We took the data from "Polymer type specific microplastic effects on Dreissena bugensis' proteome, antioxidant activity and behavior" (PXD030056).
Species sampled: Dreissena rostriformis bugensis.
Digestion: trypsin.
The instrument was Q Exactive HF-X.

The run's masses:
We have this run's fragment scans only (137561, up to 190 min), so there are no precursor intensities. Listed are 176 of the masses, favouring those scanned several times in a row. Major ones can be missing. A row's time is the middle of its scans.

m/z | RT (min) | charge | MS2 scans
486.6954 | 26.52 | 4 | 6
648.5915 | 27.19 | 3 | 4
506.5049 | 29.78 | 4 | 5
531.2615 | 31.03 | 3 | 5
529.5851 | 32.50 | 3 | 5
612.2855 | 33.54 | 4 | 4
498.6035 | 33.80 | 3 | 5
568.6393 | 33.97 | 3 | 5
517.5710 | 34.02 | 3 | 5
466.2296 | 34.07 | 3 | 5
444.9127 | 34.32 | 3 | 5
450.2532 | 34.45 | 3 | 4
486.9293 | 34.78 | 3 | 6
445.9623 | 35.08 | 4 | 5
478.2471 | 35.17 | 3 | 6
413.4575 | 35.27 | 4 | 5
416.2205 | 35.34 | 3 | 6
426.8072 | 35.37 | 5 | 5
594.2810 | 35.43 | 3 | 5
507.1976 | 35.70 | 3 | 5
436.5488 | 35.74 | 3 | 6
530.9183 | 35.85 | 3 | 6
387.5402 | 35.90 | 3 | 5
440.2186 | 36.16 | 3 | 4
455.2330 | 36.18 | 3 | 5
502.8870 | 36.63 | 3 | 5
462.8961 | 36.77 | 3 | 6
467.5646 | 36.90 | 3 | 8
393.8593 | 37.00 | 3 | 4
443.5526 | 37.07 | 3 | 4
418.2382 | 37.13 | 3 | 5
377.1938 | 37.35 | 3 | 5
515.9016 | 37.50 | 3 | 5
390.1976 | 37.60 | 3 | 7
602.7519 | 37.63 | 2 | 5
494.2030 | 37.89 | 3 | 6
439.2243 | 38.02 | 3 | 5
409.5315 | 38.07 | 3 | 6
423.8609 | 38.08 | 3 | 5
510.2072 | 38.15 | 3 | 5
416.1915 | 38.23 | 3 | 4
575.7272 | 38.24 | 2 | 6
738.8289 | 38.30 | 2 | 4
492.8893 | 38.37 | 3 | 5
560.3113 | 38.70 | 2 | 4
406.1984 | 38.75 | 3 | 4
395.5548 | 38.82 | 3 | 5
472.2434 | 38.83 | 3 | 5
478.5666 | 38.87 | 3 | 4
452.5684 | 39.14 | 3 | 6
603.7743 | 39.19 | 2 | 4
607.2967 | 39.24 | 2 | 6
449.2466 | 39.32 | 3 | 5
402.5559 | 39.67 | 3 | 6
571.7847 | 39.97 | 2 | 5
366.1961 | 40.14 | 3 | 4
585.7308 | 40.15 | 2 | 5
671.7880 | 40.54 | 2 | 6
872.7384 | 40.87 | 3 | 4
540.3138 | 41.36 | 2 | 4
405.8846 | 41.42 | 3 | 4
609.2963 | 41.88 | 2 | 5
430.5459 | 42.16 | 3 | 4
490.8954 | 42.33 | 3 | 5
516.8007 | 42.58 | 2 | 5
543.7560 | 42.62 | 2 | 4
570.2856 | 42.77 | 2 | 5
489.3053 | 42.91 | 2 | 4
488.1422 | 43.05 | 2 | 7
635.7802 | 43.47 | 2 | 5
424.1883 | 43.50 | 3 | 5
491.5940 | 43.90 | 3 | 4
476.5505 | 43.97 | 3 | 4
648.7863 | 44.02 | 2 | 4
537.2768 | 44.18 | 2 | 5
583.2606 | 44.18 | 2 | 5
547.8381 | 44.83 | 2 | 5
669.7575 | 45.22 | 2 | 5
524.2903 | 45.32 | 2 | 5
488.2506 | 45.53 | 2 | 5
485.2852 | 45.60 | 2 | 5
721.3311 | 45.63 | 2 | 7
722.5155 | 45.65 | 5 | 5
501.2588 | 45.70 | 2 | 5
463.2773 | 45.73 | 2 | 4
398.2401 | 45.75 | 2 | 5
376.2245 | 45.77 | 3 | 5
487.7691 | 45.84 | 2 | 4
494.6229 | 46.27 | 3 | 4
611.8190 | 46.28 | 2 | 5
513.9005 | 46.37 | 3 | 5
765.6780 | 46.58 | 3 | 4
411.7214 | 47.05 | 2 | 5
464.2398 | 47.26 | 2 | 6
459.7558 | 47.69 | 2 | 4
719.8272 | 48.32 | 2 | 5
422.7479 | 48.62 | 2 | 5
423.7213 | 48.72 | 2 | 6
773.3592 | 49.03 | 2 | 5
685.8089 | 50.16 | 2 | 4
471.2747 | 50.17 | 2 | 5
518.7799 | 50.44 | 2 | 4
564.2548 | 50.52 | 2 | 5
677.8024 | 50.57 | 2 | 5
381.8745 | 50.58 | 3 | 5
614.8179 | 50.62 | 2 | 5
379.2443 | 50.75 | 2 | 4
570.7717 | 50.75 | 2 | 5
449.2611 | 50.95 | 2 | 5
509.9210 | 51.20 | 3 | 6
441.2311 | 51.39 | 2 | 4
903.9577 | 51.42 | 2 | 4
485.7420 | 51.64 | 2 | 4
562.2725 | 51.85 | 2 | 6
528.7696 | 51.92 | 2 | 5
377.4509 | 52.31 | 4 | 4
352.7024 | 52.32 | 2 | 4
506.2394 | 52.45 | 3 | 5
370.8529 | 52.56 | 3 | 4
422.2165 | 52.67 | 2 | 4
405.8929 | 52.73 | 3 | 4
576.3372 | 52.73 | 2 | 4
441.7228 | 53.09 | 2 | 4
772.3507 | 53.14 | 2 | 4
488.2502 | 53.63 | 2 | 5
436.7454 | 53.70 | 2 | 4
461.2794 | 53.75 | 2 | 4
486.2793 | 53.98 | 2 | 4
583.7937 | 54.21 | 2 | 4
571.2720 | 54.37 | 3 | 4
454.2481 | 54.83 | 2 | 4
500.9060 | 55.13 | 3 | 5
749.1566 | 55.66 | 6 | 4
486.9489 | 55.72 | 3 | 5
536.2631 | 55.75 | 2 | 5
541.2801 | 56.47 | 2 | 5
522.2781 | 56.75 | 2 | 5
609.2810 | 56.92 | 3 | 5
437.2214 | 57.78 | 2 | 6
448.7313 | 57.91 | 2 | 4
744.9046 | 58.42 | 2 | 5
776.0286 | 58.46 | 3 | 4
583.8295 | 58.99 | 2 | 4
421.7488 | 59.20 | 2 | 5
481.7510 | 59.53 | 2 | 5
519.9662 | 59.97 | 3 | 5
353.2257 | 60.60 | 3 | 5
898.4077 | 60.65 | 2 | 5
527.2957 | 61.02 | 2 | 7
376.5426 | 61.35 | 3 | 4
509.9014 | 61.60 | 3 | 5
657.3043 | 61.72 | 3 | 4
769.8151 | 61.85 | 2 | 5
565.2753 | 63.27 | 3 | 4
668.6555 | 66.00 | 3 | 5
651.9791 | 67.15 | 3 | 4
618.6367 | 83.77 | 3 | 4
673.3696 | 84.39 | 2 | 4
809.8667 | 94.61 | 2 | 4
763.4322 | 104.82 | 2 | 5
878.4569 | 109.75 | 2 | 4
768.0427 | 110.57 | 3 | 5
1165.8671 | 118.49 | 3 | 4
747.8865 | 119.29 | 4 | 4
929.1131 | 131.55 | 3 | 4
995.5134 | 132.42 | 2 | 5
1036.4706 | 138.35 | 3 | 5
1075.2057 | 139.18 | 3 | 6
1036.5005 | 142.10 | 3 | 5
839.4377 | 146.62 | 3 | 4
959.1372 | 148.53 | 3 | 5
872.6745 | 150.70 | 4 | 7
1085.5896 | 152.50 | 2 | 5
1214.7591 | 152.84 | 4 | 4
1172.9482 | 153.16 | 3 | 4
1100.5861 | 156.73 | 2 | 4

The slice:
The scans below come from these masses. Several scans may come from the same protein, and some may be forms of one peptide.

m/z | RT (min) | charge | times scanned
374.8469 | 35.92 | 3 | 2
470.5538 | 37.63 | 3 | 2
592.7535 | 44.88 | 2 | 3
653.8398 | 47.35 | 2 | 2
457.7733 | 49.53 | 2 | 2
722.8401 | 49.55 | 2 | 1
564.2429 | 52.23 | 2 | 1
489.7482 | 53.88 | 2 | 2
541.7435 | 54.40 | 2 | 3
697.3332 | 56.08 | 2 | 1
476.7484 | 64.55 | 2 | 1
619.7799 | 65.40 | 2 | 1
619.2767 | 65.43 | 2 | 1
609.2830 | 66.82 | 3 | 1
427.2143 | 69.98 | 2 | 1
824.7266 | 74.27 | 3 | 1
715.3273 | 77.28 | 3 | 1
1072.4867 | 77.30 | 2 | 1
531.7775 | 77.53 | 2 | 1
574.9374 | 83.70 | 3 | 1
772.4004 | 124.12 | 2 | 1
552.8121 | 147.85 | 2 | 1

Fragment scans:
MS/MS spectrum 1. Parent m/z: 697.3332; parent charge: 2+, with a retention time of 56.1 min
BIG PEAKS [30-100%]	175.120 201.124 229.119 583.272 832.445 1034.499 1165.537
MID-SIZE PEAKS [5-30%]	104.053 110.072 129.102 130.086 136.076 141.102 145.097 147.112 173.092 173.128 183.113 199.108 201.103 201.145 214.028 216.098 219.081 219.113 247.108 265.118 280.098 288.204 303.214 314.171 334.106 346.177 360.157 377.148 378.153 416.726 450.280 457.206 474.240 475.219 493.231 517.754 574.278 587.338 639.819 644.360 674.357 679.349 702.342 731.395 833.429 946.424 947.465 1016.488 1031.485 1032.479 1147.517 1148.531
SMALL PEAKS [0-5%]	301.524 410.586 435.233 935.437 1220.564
Candidate: DIMSDTSGHFKR (high)
Protein: Annexin (DPMN_055249, A0A9D4HQH4, Dreissena polymorpha)
Identified fragments:
mz,ion
175.12,y1
303.21,y2
450.28,y3
587.34,y4
644.36,y5
731.40,y6
832.45,y7
416.73,y7^2+
947.47,y8
474.24,y8^2+
1034.50,y9
517.75,y9^2+
1165.54,y10
583.27,y10^2+
639.82,y11^2+
229.12,b2
360.16,b3
1016.49,y9-H2O
1147.52,y10-H2O
1148.53,y10-NH3
574.28,y10-H2O^2+
201.12,a2
219.08,int. MS
334.11,int. MSD
104.05,immonium M
110.07,immonium H

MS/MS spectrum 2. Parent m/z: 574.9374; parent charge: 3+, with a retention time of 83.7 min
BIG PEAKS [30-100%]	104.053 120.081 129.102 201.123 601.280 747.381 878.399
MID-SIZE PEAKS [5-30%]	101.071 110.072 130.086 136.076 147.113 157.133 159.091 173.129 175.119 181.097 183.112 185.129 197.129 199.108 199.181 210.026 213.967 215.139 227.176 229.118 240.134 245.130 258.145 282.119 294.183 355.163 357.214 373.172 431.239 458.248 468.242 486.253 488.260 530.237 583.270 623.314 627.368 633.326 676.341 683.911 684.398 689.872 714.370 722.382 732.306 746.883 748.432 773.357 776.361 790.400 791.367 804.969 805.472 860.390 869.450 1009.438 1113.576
Candidate: DIEKDIMSDTSGHFK (high)
Protein: Annexin (DPMN_055249, A0A9D4HQH4, Dreissena polymorpha)
Identified fragments:
mz,ion
147.11,y1
294.18,y2
431.24,y3
488.26,y4
676.34,y6
791.37,y7
878.40,y8
1009.44,y9
229.12,b2
486.25,b4
601.28,b5
714.37,b6
129.10,y1-H2O
130.09,y1-NH3
773.36,y7-H2O
860.39,y8-H2O
468.24,b4-H2O
583.27,b5-H2O
201.12,a2
240.13,int. EK-H2O
245.13,int. IM
258.15,int. EK
282.12,int. SGH
355.16,int. EKD-H2O
357.21,int. KDI
373.17,int. EKD
104.05,immonium M
110.07,immonium H
120.08,immonium F

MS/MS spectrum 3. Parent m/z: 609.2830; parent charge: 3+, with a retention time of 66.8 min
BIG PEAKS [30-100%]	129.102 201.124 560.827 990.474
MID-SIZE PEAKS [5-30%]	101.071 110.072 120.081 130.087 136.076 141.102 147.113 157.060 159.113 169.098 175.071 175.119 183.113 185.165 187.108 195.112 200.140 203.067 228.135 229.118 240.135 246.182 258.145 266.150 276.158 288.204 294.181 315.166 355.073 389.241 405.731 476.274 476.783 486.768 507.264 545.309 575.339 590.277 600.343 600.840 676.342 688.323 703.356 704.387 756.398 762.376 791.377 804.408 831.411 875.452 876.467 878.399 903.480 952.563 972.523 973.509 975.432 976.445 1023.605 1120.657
Relative to scan 2, this peptide measures about 103.04 Da heavier. Recurring here: that scan's y1, y2, y6, y7 and y8.
Candidate: SDIEKDIM(ox)SDTSGHFK (fairly high)
Protein: Annexin (DPMN_055249, A0A9D4HQH4, Dreissena polymorpha)
Identified fragments:
mz,ion
147.11,y1
294.18,y2
676.34,y6
791.38,y7
878.40,y8
203.07,b2
688.32,b6
129.10,y1-H2O
130.09,y1-NH3
175.07,a2
110.07,immonium H
120.08,immonium F

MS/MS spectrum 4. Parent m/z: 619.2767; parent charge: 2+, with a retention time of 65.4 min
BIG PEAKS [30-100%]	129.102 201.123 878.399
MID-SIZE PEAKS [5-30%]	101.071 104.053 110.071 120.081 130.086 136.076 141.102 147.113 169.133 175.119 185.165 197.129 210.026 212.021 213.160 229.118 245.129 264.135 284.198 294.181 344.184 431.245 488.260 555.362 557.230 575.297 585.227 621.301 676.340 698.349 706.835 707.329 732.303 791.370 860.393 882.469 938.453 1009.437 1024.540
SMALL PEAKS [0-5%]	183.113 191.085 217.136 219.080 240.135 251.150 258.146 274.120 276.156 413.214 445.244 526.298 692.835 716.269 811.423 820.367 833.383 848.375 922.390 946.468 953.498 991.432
Against scan 1, the neutral mass is about 156.11 Da lighter. The peaks in common include scan 1's b2. Shifted by that mass: that scan's y7 to 676.34 (y6 here), y8 to 791.37 (y7 here), y9 to 878.40 (y8 here), y10 to 1009.44 (y9 here).
Candidate: DIMSDTSGHFK (high)
Protein: Annexin (DPMN_055249, A0A9D4HQH4, Dreissena polymorpha)
Identified fragments:
mz,ion
147.11,y1
294.18,y2
431.25,y3
488.26,y4
575.30,y5
676.34,y6
791.37,y7
878.40,y8
1009.44,y9
229.12,b2
129.10,y1-H2O
130.09,y1-NH3
860.39,y8-H2O
991.43,y9-H2O
201.12,a2
191.09,int. MS-CO
219.08,int. MS
104.05,immonium M
110.07,immonium H
120.08,immonium F

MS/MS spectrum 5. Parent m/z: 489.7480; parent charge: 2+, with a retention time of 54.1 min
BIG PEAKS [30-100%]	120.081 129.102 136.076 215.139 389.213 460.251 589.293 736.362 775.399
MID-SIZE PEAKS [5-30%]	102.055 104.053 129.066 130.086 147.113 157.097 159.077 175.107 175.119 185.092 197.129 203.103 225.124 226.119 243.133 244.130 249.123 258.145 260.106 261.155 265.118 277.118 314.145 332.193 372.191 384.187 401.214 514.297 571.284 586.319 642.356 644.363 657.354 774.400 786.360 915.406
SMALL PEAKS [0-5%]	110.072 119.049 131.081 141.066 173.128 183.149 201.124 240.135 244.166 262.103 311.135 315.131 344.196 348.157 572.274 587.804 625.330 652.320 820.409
Candidate: ELFEAGANK (high)
Protein: Annexin (DPMN_055249, A0A9D4HQH4, Dreissena polymorpha)
Identified fragments:
mz,ion
147.11,y1
261.16,y2
332.19,y3
389.21,y4
460.25,y5
589.29,y6
736.36,y7
243.13,b2
129.10,y1-H2O
130.09,y1-NH3
244.13,y2-NH3
571.28,y6-H2O
225.12,b2-H2O
372.19,b3-H2O
572.27,b5-H2O
102.06,a1
215.14,a2
129.07,int. AG
249.12,int. FE-CO
277.12,int. FE
314.15,int. AGAN
348.16,int. FEA
120.08,immonium F

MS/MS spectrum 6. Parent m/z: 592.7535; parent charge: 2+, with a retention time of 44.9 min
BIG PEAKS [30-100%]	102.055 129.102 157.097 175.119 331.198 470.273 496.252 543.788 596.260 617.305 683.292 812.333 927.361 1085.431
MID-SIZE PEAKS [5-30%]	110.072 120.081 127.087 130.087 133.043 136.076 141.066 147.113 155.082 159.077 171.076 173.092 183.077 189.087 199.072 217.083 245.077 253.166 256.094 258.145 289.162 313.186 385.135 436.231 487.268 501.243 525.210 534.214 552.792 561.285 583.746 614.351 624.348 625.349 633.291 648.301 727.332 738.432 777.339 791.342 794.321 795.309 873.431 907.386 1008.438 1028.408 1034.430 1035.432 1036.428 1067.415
Candidate: VGTDESC(cam)FNR (high)
Protein: Annexin (DPMN_055249, A0A9D4HQH4, Dreissena polymorpha)
Identified fragments:
mz,ion
175.12,y1
289.16,y2
436.23,y3
596.26,y4
683.29,y5
812.33,y6
927.36,y7
1028.41,y8
1085.43,y9
157.10,b2
258.15,b3
794.32,y6-H2O
795.31,y6-NH3
1067.42,y9-H2O
534.21,y9-H2O^2+
129.10,a2
583.75,precursor-H2O^2+
141.07,int. GT-H2O
159.08,int. GT
189.09,int. TD-CO
199.07,int. TD-H2O
217.08,int. TD
245.08,int. DE
102.06,immonium E
120.08,immonium F
133.04,immonium C(cam)

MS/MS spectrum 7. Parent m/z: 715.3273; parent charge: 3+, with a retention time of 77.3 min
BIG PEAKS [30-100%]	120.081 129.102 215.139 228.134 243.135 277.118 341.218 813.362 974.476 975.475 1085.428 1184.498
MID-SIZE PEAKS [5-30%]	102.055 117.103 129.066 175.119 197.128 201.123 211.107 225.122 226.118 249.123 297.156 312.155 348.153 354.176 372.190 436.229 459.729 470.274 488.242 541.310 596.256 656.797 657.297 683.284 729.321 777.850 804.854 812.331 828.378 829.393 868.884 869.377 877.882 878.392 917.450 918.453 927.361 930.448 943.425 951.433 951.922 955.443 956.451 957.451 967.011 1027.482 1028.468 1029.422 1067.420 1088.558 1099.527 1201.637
Relative to scan 6, this peptide measures about 959.47 Da heavier. Recurring here: scan 6's y1, y3, y4, y5, y6, y7 and y9.
Candidate: ELFEAGANKVGTDESC(cam)FNR (high)
Protein: Annexin (DPMN_055249, A0A9D4HQH4, Dreissena polymorpha)
Identified fragments:
mz,ion
175.12,y1
436.23,y3
596.26,y4
683.28,y5
812.33,y6
927.36,y7
1085.43,y9
1184.50,y10
656.80,y11^2+
777.85,y14^2+
813.36,y15^2+
877.88,y16^2+
951.43,y17^2+
243.14,b2
1067.42,y9-H2O
804.85,y15-NH3^2+
868.88,y16-H2O^2+
869.38,y16-NH3^2+
225.12,b2-H2O
372.19,b3-H2O
1099.53,b11-NH3
102.06,a1
215.14,a2
129.07,int. AG
249.12,int. FE-CO
277.12,int. FE
348.15,int. FEA
120.08,immonium F
657.30,y11^2+ isotope

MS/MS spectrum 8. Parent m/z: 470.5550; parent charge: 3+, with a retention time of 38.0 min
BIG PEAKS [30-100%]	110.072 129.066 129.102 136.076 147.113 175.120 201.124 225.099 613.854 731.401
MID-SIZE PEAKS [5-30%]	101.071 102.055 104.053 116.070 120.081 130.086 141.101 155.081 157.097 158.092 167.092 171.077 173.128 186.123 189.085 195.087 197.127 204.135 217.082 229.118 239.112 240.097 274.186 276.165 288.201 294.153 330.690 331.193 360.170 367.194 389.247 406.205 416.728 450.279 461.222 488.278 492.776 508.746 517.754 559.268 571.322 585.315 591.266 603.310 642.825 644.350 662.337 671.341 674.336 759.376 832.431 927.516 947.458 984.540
Relative to scan 1, the neutral mass is about 15.99 Da heavier. Shared peaks include scan 1's y1, y3, y5, y6, y7, y7^2+, y8 and y9^2+. Moved by the same mass, divided by the ion's charge: that scan's y10^2+ to 591.27.
Candidate: DIM(ox)SDTSGHFKR (high)
Protein: Annexin (DPMN_055249, A0A9D4HQH4, Dreissena polymorpha)
Identified fragments:
mz,ion
175.12,y1
450.28,y3
644.35,y5
731.40,y6
832.43,y7
416.73,y7^2+
947.46,y8
517.75,y9^2+
591.27,y10^2+
229.12,b2
158.09,y1-NH3
508.75,y9-H2O^2+
559.27,y10-CH4SO^2+
201.12,a2
104.05,immonium M
110.07,immonium H
120.08,immonium F

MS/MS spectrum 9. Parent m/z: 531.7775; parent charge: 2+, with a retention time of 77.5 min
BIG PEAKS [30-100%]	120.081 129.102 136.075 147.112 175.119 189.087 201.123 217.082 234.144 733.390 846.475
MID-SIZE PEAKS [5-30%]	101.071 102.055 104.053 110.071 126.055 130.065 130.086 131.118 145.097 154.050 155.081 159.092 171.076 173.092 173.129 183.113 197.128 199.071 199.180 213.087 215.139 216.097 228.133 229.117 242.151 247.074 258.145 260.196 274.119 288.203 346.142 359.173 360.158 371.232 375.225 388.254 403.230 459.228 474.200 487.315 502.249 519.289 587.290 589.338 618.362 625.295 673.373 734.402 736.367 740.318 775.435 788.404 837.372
Candidate: SEIDMVQIK (high)
Protein: Annexin (DPMN_055249, A0A9D4HQH4, Dreissena polymorpha)
Identified fragments:
mz,ion
147.11,y1
260.20,y2
388.25,y3
618.36,y5
733.39,y6
846.48,y7
217.08,b2
129.10,y1-H2O
130.09,y1-NH3
371.23,y3-NH3
199.07,b2-H2O
189.09,a2
346.14,int. DMV
359.17,int. MVQ
360.16,int. IDM
459.23,int. IDMV
474.20,int. DMVQ
101.07,immonium Q
102.06,immonium E
104.05,immonium M

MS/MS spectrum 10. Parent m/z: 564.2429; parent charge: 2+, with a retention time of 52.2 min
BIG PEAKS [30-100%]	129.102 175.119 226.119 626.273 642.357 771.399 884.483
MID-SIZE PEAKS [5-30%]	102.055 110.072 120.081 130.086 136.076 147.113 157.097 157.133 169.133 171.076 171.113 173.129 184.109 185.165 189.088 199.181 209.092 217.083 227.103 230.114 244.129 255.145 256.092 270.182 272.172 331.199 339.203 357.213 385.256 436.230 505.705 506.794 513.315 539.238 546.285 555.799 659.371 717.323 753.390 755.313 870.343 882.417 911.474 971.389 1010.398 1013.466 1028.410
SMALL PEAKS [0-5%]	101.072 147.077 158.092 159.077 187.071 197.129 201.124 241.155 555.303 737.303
Compared with scan 6, the neutral mass is about 57.02 Da lighter. Shared peaks include that scan's b2, y1 and y3. Shifted by that mass: scan 6's y4 to 539.24, y5 to 626.27, y6 to 755.31, y7 to 870.34, y8 to 971.39.
Candidate: VGTDESCFNR (high)
Protein: Annexin (DPMN_055249, A0A9D4HQH4, Dreissena polymorpha)
Identified fragments:
mz,ion
175.12,y1
436.23,y3
539.24,y4
626.27,y5
755.31,y6
870.34,y7
971.39,y8
1028.41,y9
157.10,b2
158.09,y1-NH3
737.30,y6-H2O
1010.40,y9-H2O
505.71,y9-H2O^2+
129.10,a2
102.06,immonium E
120.08,immonium F

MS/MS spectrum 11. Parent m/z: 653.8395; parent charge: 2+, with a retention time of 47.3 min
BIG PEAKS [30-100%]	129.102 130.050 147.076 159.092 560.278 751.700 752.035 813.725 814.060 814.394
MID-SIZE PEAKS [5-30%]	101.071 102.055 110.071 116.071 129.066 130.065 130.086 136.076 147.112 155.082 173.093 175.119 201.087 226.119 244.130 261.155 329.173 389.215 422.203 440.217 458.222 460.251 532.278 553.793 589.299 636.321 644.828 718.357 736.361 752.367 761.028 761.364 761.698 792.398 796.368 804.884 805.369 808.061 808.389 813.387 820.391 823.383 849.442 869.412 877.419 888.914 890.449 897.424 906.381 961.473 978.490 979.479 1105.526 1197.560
Against scan 5, this peptide measures about 328.18 Da heavier. Shared peaks include scan 5's y1, y2, y4, y5, y6 and y7.
Candidate: EAKELFEAGANK (fairly high)
Protein: Annexin (DPMN_055249, A0A9D4HQH4, Dreissena polymorpha)
Identified fragments:
mz,ion
147.11,y1
261.16,y2
389.22,y4
460.25,y5
589.30,y6
736.36,y7
849.44,y8
978.49,y9
553.79,y10^2+
201.09,b2
458.22,b4
129.10,y1-H2O
130.09,y1-NH3
244.13,y2-NH3
718.36,y7-H2O
961.47,y9-NH3
440.22,b4-H2O
102.06,a1
173.09,a2
644.83,precursor-H2O^2+

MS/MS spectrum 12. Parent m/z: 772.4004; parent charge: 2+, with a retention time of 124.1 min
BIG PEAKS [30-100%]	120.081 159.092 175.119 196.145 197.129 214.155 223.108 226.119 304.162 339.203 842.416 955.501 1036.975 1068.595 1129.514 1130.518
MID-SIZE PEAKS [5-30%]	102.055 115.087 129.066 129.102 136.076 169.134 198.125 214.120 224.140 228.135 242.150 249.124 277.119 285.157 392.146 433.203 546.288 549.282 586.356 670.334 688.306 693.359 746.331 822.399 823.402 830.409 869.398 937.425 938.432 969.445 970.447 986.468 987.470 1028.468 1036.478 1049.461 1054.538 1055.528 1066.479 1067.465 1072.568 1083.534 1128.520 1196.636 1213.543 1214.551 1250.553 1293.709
Candidate: SYPQLLATFNAYR (high)
Protein: Annexin (DPMN_055249, A0A9D4HQH4, Dreissena polymorpha)
Identified fragments:
mz,ion
175.12,y1
670.33,y5
842.42,y7
955.50,y8
1068.60,y9
1196.64,y10
1293.71,y11
223.11,a2
120.08,immonium F
136.08,immonium Y
Probable second peptide in the scan: QLPFRGDDGIFEDEFIEER [z=3] - b2 242.15, y2 304.16, b3 339.20, y3 433.20, y4 546.29, y5 693.36, y6 822.40, y7 937.43, b9 986.47, y9 1213.54

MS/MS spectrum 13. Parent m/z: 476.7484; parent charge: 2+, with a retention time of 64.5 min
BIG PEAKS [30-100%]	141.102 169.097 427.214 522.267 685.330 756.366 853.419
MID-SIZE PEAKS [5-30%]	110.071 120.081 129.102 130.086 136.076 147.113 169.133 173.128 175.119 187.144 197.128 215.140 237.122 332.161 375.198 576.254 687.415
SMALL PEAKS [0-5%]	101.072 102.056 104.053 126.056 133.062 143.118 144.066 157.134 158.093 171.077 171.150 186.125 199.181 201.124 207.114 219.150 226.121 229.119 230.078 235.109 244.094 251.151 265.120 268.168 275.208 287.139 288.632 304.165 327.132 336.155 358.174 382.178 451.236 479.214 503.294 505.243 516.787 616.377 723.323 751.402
Candidate: VPAYFAER (high)
Protein: Annexin (DPMN_055249, A0A9D4HQH4, Dreissena polymorpha)
Identified fragments:
mz,ion
175.12,y1
304.17,y2
375.20,y3
522.27,y4
685.33,y5
756.37,y6
853.42,y7
427.21,y7^2+
197.13,b2
268.17,b3
158.09,y1-NH3
358.17,y3-NH3
505.24,y4-NH3
169.13,a2
141.10,int. PA-CO
169.10,int. PA
207.11,int. AY-CO
235.11,int. AY
332.16,int. PAY
382.18,int. AYF
102.06,immonium E
120.08,immonium F
136.08,immonium Y

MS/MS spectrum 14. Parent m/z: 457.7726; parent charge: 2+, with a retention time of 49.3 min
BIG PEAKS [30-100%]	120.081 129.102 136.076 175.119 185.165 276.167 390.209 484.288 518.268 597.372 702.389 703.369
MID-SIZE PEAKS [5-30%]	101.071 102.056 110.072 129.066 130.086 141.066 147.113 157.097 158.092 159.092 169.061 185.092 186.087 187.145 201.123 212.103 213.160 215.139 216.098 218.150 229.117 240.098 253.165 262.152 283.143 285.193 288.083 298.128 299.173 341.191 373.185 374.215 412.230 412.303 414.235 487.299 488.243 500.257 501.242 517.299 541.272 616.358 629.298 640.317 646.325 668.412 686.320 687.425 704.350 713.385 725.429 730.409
Candidate: LVSQLAAGR (fairly high)
Protein: Annexin (DPMN_055249, A0A9D4HQH4, Dreissena polymorpha)
Identified fragments:
mz,ion
175.12,y1
374.22,y4
487.30,y5
702.39,y7
213.16,b2
158.09,y1-NH3
185.17,a2
101.07,immonium Q

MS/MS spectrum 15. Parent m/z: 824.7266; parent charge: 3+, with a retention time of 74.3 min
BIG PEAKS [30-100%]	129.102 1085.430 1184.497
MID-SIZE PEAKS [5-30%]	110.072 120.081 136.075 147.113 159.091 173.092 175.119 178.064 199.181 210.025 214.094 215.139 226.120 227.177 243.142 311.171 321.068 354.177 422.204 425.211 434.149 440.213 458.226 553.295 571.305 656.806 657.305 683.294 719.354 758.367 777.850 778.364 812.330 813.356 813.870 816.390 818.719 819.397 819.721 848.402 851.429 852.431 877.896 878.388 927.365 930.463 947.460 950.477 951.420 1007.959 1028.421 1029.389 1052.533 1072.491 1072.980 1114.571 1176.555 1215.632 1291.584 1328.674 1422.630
Relative to scan 7, this peptide measures about 328.20 Da heavier. Recurring here: that scan's y7, y9, y10, y11^2+, y14^2+, y15^2+, y16^2+ and y17^2+.
Candidate: EAKELFEAGANKVGTDESC(cam)FNR (fairly high)
Protein: Annexin (DPMN_055249, A0A9D4HQH4, Dreissena polymorpha)
Identified fragments:
mz,ion
175.12,y1
683.29,y5
812.33,y6
927.37,y7
1028.42,y8
1085.43,y9
1184.50,y10
656.81,y11^2+
777.85,y14^2+
813.36,y15^2+
877.90,y16^2+
951.42,y17^2+
1007.96,y18^2+
1072.49,y19^2+
458.23,b4
571.31,b5
311.17,b3-H2O
440.21,b4-H2O
553.30,b5-H2O
173.09,a2
818.72,precursor-H2O^3+
120.08,immonium F
657.31,y11^2+ isotope

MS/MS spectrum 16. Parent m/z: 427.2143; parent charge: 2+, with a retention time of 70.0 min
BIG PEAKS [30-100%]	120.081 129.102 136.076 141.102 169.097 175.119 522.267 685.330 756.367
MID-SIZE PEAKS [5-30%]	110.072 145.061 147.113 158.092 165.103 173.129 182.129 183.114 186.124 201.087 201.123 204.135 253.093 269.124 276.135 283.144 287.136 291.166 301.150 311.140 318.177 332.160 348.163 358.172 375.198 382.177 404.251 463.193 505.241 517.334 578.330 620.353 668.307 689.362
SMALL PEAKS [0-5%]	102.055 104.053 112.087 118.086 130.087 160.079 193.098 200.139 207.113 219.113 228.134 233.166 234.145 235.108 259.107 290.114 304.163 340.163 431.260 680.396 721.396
Compared with scan 13, this peptide measures about 99.07 Da lighter. Shared peaks include that scan's y1, y2, y3, y4, y5 and y6. Moved by the same mass: scan 13's b3 to 169.10 (b2 here).
Candidate: PAYFAER (high)
Protein: Annexin (DPMN_055249, A0A9D4HQH4, Dreissena polymorpha)
Identified fragments:
mz,ion
175.12,y1
304.16,y2
375.20,y3
522.27,y4
685.33,y5
756.37,y6
169.10,b2
332.16,b3
158.09,y1-NH3
287.14,y2-NH3
358.17,y3-NH3
505.24,y4-NH3
668.31,y5-NH3
141.10,a2
201.09,int. AE
207.11,int. AY-CO
219.11,int. FA
235.11,int. AY
283.14,int. YF-CO
311.14,int. YF
382.18,int. AYF
102.06,immonium E
112.09,immonium R-NH3
120.08,immonium F
136.08,immonium Y

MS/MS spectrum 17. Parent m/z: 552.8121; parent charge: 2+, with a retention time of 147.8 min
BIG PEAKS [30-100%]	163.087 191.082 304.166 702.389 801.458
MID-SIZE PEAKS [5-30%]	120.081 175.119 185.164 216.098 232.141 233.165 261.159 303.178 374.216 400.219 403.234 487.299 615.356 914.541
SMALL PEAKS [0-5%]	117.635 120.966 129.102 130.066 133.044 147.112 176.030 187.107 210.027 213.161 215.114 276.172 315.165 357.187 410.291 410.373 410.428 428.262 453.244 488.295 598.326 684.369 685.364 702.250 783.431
Against scan 14, the neutral mass is about 190.08 Da heavier. Recurring here: scan 14's y1, y4, y5 and y7. Shifted by that mass: scan 14's b2 to 403.23 (b3 here).
Candidate: (carb)-FLVSQLAAGR (fairly high)
Protein: Annexin (DPMN_055249, A0A9D4HQH4, Dreissena polymorpha)
Identified fragments:
mz,ion
175.12,y1
232.14,y2
303.18,y3
374.22,y4
487.30,y5
615.36,y6
702.39,y7
801.46,y8
914.54,y9
191.08,b1
304.17,b2
403.23,b3
215.11,y2-NH3
357.19,y4-NH3
598.33,y6-NH3
685.36,y7-NH3
163.09,a1
276.17,a2
185.16,int. LV-CO
187.11,int. VS
213.16,int. LV
216.10,int. SQ
315.17,int. VSQ
400.22,int. SQLA
120.08,immonium F

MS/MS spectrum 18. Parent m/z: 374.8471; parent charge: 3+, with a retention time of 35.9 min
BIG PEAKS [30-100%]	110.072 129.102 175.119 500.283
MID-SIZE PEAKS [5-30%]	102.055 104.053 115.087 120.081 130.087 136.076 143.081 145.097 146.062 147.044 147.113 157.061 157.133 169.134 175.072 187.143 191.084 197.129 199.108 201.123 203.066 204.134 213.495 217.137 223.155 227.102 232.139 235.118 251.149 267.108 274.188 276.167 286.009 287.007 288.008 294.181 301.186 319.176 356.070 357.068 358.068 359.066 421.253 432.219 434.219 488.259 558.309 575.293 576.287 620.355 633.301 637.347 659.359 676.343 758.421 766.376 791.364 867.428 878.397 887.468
Compared with scan 4, this peptide measures about 115.02 Da lighter. The peaks in common include scan 4's y1, y2, y4, y5, y6, y7 and y8.
Candidate: IMSDTSGHFK (high)
Protein: Annexin (DPMN_055249, A0A9D4HQH4, Dreissena polymorpha)
Identified fragments:
mz,ion
147.11,y1
294.18,y2
488.26,y4
575.29,y5
676.34,y6
791.36,y7
878.40,y8
129.10,y1-H2O
130.09,y1-NH3
217.14,a2
104.05,immonium M
110.07,immonium H
120.08,immonium F

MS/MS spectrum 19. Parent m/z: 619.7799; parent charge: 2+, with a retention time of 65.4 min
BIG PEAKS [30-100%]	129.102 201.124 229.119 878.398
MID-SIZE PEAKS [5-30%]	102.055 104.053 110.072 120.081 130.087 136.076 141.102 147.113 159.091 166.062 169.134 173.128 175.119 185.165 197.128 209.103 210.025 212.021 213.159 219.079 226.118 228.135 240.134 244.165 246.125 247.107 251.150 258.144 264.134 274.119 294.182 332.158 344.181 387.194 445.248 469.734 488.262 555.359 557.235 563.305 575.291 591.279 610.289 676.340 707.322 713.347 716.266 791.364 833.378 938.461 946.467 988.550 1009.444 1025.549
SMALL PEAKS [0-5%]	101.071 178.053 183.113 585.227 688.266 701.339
Candidate: DIMSDTSGHFK picked at isotope +1 (high)
Protein: Annexin (DPMN_055249, A0A9D4HQH4, Dreissena polymorpha)
Identified fragments:
mz,ion
147.11,y1
294.18,y2
488.26,y4
575.29,y5
676.34,y6
791.36,y7
878.40,y8
1009.44,y9
229.12,b2
129.10,y1-H2O
130.09,y1-NH3
201.12,a2
332.16,a3
219.08,int. MS
104.05,immonium M
110.07,immonium H
120.08,immonium F

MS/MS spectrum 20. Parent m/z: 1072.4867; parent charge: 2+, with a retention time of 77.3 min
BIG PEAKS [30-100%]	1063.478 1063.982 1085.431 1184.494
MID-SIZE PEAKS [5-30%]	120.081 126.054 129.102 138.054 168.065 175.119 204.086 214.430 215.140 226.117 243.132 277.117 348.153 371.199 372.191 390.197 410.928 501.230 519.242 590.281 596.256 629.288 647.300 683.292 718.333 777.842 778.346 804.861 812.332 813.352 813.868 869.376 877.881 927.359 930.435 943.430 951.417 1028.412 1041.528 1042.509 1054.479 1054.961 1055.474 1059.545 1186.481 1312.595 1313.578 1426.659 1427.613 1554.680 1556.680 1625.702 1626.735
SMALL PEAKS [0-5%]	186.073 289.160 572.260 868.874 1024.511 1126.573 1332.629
Same neutral mass as scan 7, at another charge and at about the same time. Shared peaks include scan 7's y6, y7, y9, y10, y14^2+, y15^2+, y16^2+ and y17^2+.
Candidate: ELFEAGANKVGTDESC(cam)FNR (high)
Protein: Annexin (DPMN_055249, A0A9D4HQH4, Dreissena polymorpha)
Identified fragments:
mz,ion
175.12,y1
289.16,y2
596.26,y4
683.29,y5
812.33,y6
927.36,y7
1028.41,y8
1085.43,y9
1184.49,y10
1312.60,y11
1426.66,y12
1554.68,y14
777.84,y14^2+
1625.70,y15
813.35,y15^2+
877.88,y16^2+
951.42,y17^2+
243.13,b2
390.20,b3
519.24,b4
590.28,b5
647.30,b6
718.33,b7
1059.55,b10
1332.63,b13
804.86,y15-NH3^2+
868.87,y16-H2O^2+
869.38,y16-NH3^2+
372.19,b3-H2O
501.23,b4-H2O
572.26,b5-H2O
629.29,b6-H2O
943.43,b9-NH3
1041.53,b10-H2O
1042.51,b10-NH3
215.14,a2
1063.48,precursor-H2O^2+
1063.98,precursor-NH3^2+
277.12,int. FE
348.15,int. FEA
371.20,int. GANK
120.08,immonium F
778.35,y14^2+ isotope

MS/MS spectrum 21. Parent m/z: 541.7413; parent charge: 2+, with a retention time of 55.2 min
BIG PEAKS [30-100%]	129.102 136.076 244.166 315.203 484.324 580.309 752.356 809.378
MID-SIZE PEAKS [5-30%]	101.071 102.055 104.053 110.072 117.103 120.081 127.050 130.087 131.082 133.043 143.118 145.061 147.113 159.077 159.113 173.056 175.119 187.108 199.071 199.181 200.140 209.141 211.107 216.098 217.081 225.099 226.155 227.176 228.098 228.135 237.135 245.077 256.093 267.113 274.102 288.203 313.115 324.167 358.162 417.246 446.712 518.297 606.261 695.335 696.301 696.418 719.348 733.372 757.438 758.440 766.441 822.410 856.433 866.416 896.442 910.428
Candidate: GDTGGDYERL (high)
Protein: Annexin (DPMN_055249, A0A9D4HQH4, Dreissena polymorpha)
Identified fragments:
mz,ion
288.20,y2
417.25,y3
580.31,y4
695.34,y5
752.36,y6
809.38,y7
910.43,y8
173.06,b2
274.10,b3
446.71,y8-H2O^2+
256.09,b3-H2O
313.12,b4-H2O
145.06,a2
216.10,int. TGG
102.06,immonium E
136.08,immonium Y

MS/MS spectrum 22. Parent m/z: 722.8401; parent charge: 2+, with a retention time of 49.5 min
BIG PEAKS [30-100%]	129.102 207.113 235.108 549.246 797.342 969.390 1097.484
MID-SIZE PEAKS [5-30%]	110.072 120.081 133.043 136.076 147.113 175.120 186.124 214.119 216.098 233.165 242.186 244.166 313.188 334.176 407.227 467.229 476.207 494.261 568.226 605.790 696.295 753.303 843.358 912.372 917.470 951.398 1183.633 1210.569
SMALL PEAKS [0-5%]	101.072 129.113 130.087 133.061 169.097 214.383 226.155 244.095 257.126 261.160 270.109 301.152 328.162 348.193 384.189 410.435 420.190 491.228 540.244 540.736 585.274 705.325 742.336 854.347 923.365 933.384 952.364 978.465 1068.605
Candidate: SFIKGDTGGDYER (high)
Protein: Annexin (DPMN_055249, A0A9D4HQH4, Dreissena polymorpha)
Identified fragments:
mz,ion
175.12,y1
467.23,y3
696.30,y6
797.34,y7
912.37,y8
969.39,y9
1097.48,y10
549.25,y10^2+
1210.57,y11
605.79,y11^2+
235.11,b2
348.19,b3
978.47,b10
952.36,y9-NH3
540.24,y10-H2O^2+
540.74,y10-NH3^2+
207.11,a2
186.12,int. KG
216.10,int. TGG
233.17,int. FI-CO
242.19,int. IK
261.16,int. FI
301.15,int. KGD
120.08,immonium F
129.11,immonium R
136.08,immonium Y

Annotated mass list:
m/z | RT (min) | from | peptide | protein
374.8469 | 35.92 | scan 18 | IMSDTSGHFK | Annexin (A0A9D4HQH4)
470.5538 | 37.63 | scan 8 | DIM(ox)SDTSGHFKR | Annexin (A0A9D4HQH4)
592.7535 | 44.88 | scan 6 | VGTDESC(cam)FNR | Annexin (A0A9D4HQH4)
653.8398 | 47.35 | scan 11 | EAKELFEAGANK | Annexin (A0A9D4HQH4)
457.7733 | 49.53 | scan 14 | LVSQLAAGR | Annexin (A0A9D4HQH4)
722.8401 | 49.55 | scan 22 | SFIKGDTGGDYER | Annexin (A0A9D4HQH4)
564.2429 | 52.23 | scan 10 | VGTDESCFNR | Annexin (A0A9D4HQH4)
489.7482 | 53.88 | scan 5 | ELFEAGANK | Annexin (A0A9D4HQH4)
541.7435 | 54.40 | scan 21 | GDTGGDYERL | Annexin (A0A9D4HQH4)
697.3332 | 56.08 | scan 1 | DIMSDTSGHFKR | Annexin (A0A9D4HQH4)
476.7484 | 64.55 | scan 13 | VPAYFAER | Annexin (A0A9D4HQH4)
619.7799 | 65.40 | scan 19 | DIMSDTSGHFK picked at isotope +1 | Annexin (A0A9D4HQH4)
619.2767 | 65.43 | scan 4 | DIMSDTSGHFK | Annexin (A0A9D4HQH4)
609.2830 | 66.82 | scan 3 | SDIEKDIM(ox)SDTSGHFK | Annexin (A0A9D4HQH4)
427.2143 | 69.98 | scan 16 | PAYFAER | Annexin (A0A9D4HQH4)
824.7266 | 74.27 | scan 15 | EAKELFEAGANKVGTDESC(cam)FNR | Annexin (A0A9D4HQH4)
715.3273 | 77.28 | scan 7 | ELFEAGANKVGTDESC(cam)FNR | Annexin (A0A9D4HQH4)
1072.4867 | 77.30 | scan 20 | ELFEAGANKVGTDESC(cam)FNR | Annexin (A0A9D4HQH4)
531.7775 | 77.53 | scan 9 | SEIDMVQIK | Annexin (A0A9D4HQH4)
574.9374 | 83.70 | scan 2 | DIEKDIMSDTSGHFK | Annexin (A0A9D4HQH4)
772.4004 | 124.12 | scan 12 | SYPQLLATFNAYR | Annexin (A0A9D4HQH4)
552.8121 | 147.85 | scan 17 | (carb)-FLVSQLAAGR | Annexin (A0A9D4HQH4)

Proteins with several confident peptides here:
- Scans 1, 2, 3, 4, 5, 6, 7, 8, 9, 10, 11, 12, 13, 14, 15, 16, 17, 18, 19, 20, 21 and 22: 18 peptides of Annexin (DPMN_055249, A0A9D4HQH4, Dreissena polymorpha). These scans cover residues 135-161, 175-196, 202-214, 247-254, 277-285 and 298-311 of its 319 residues.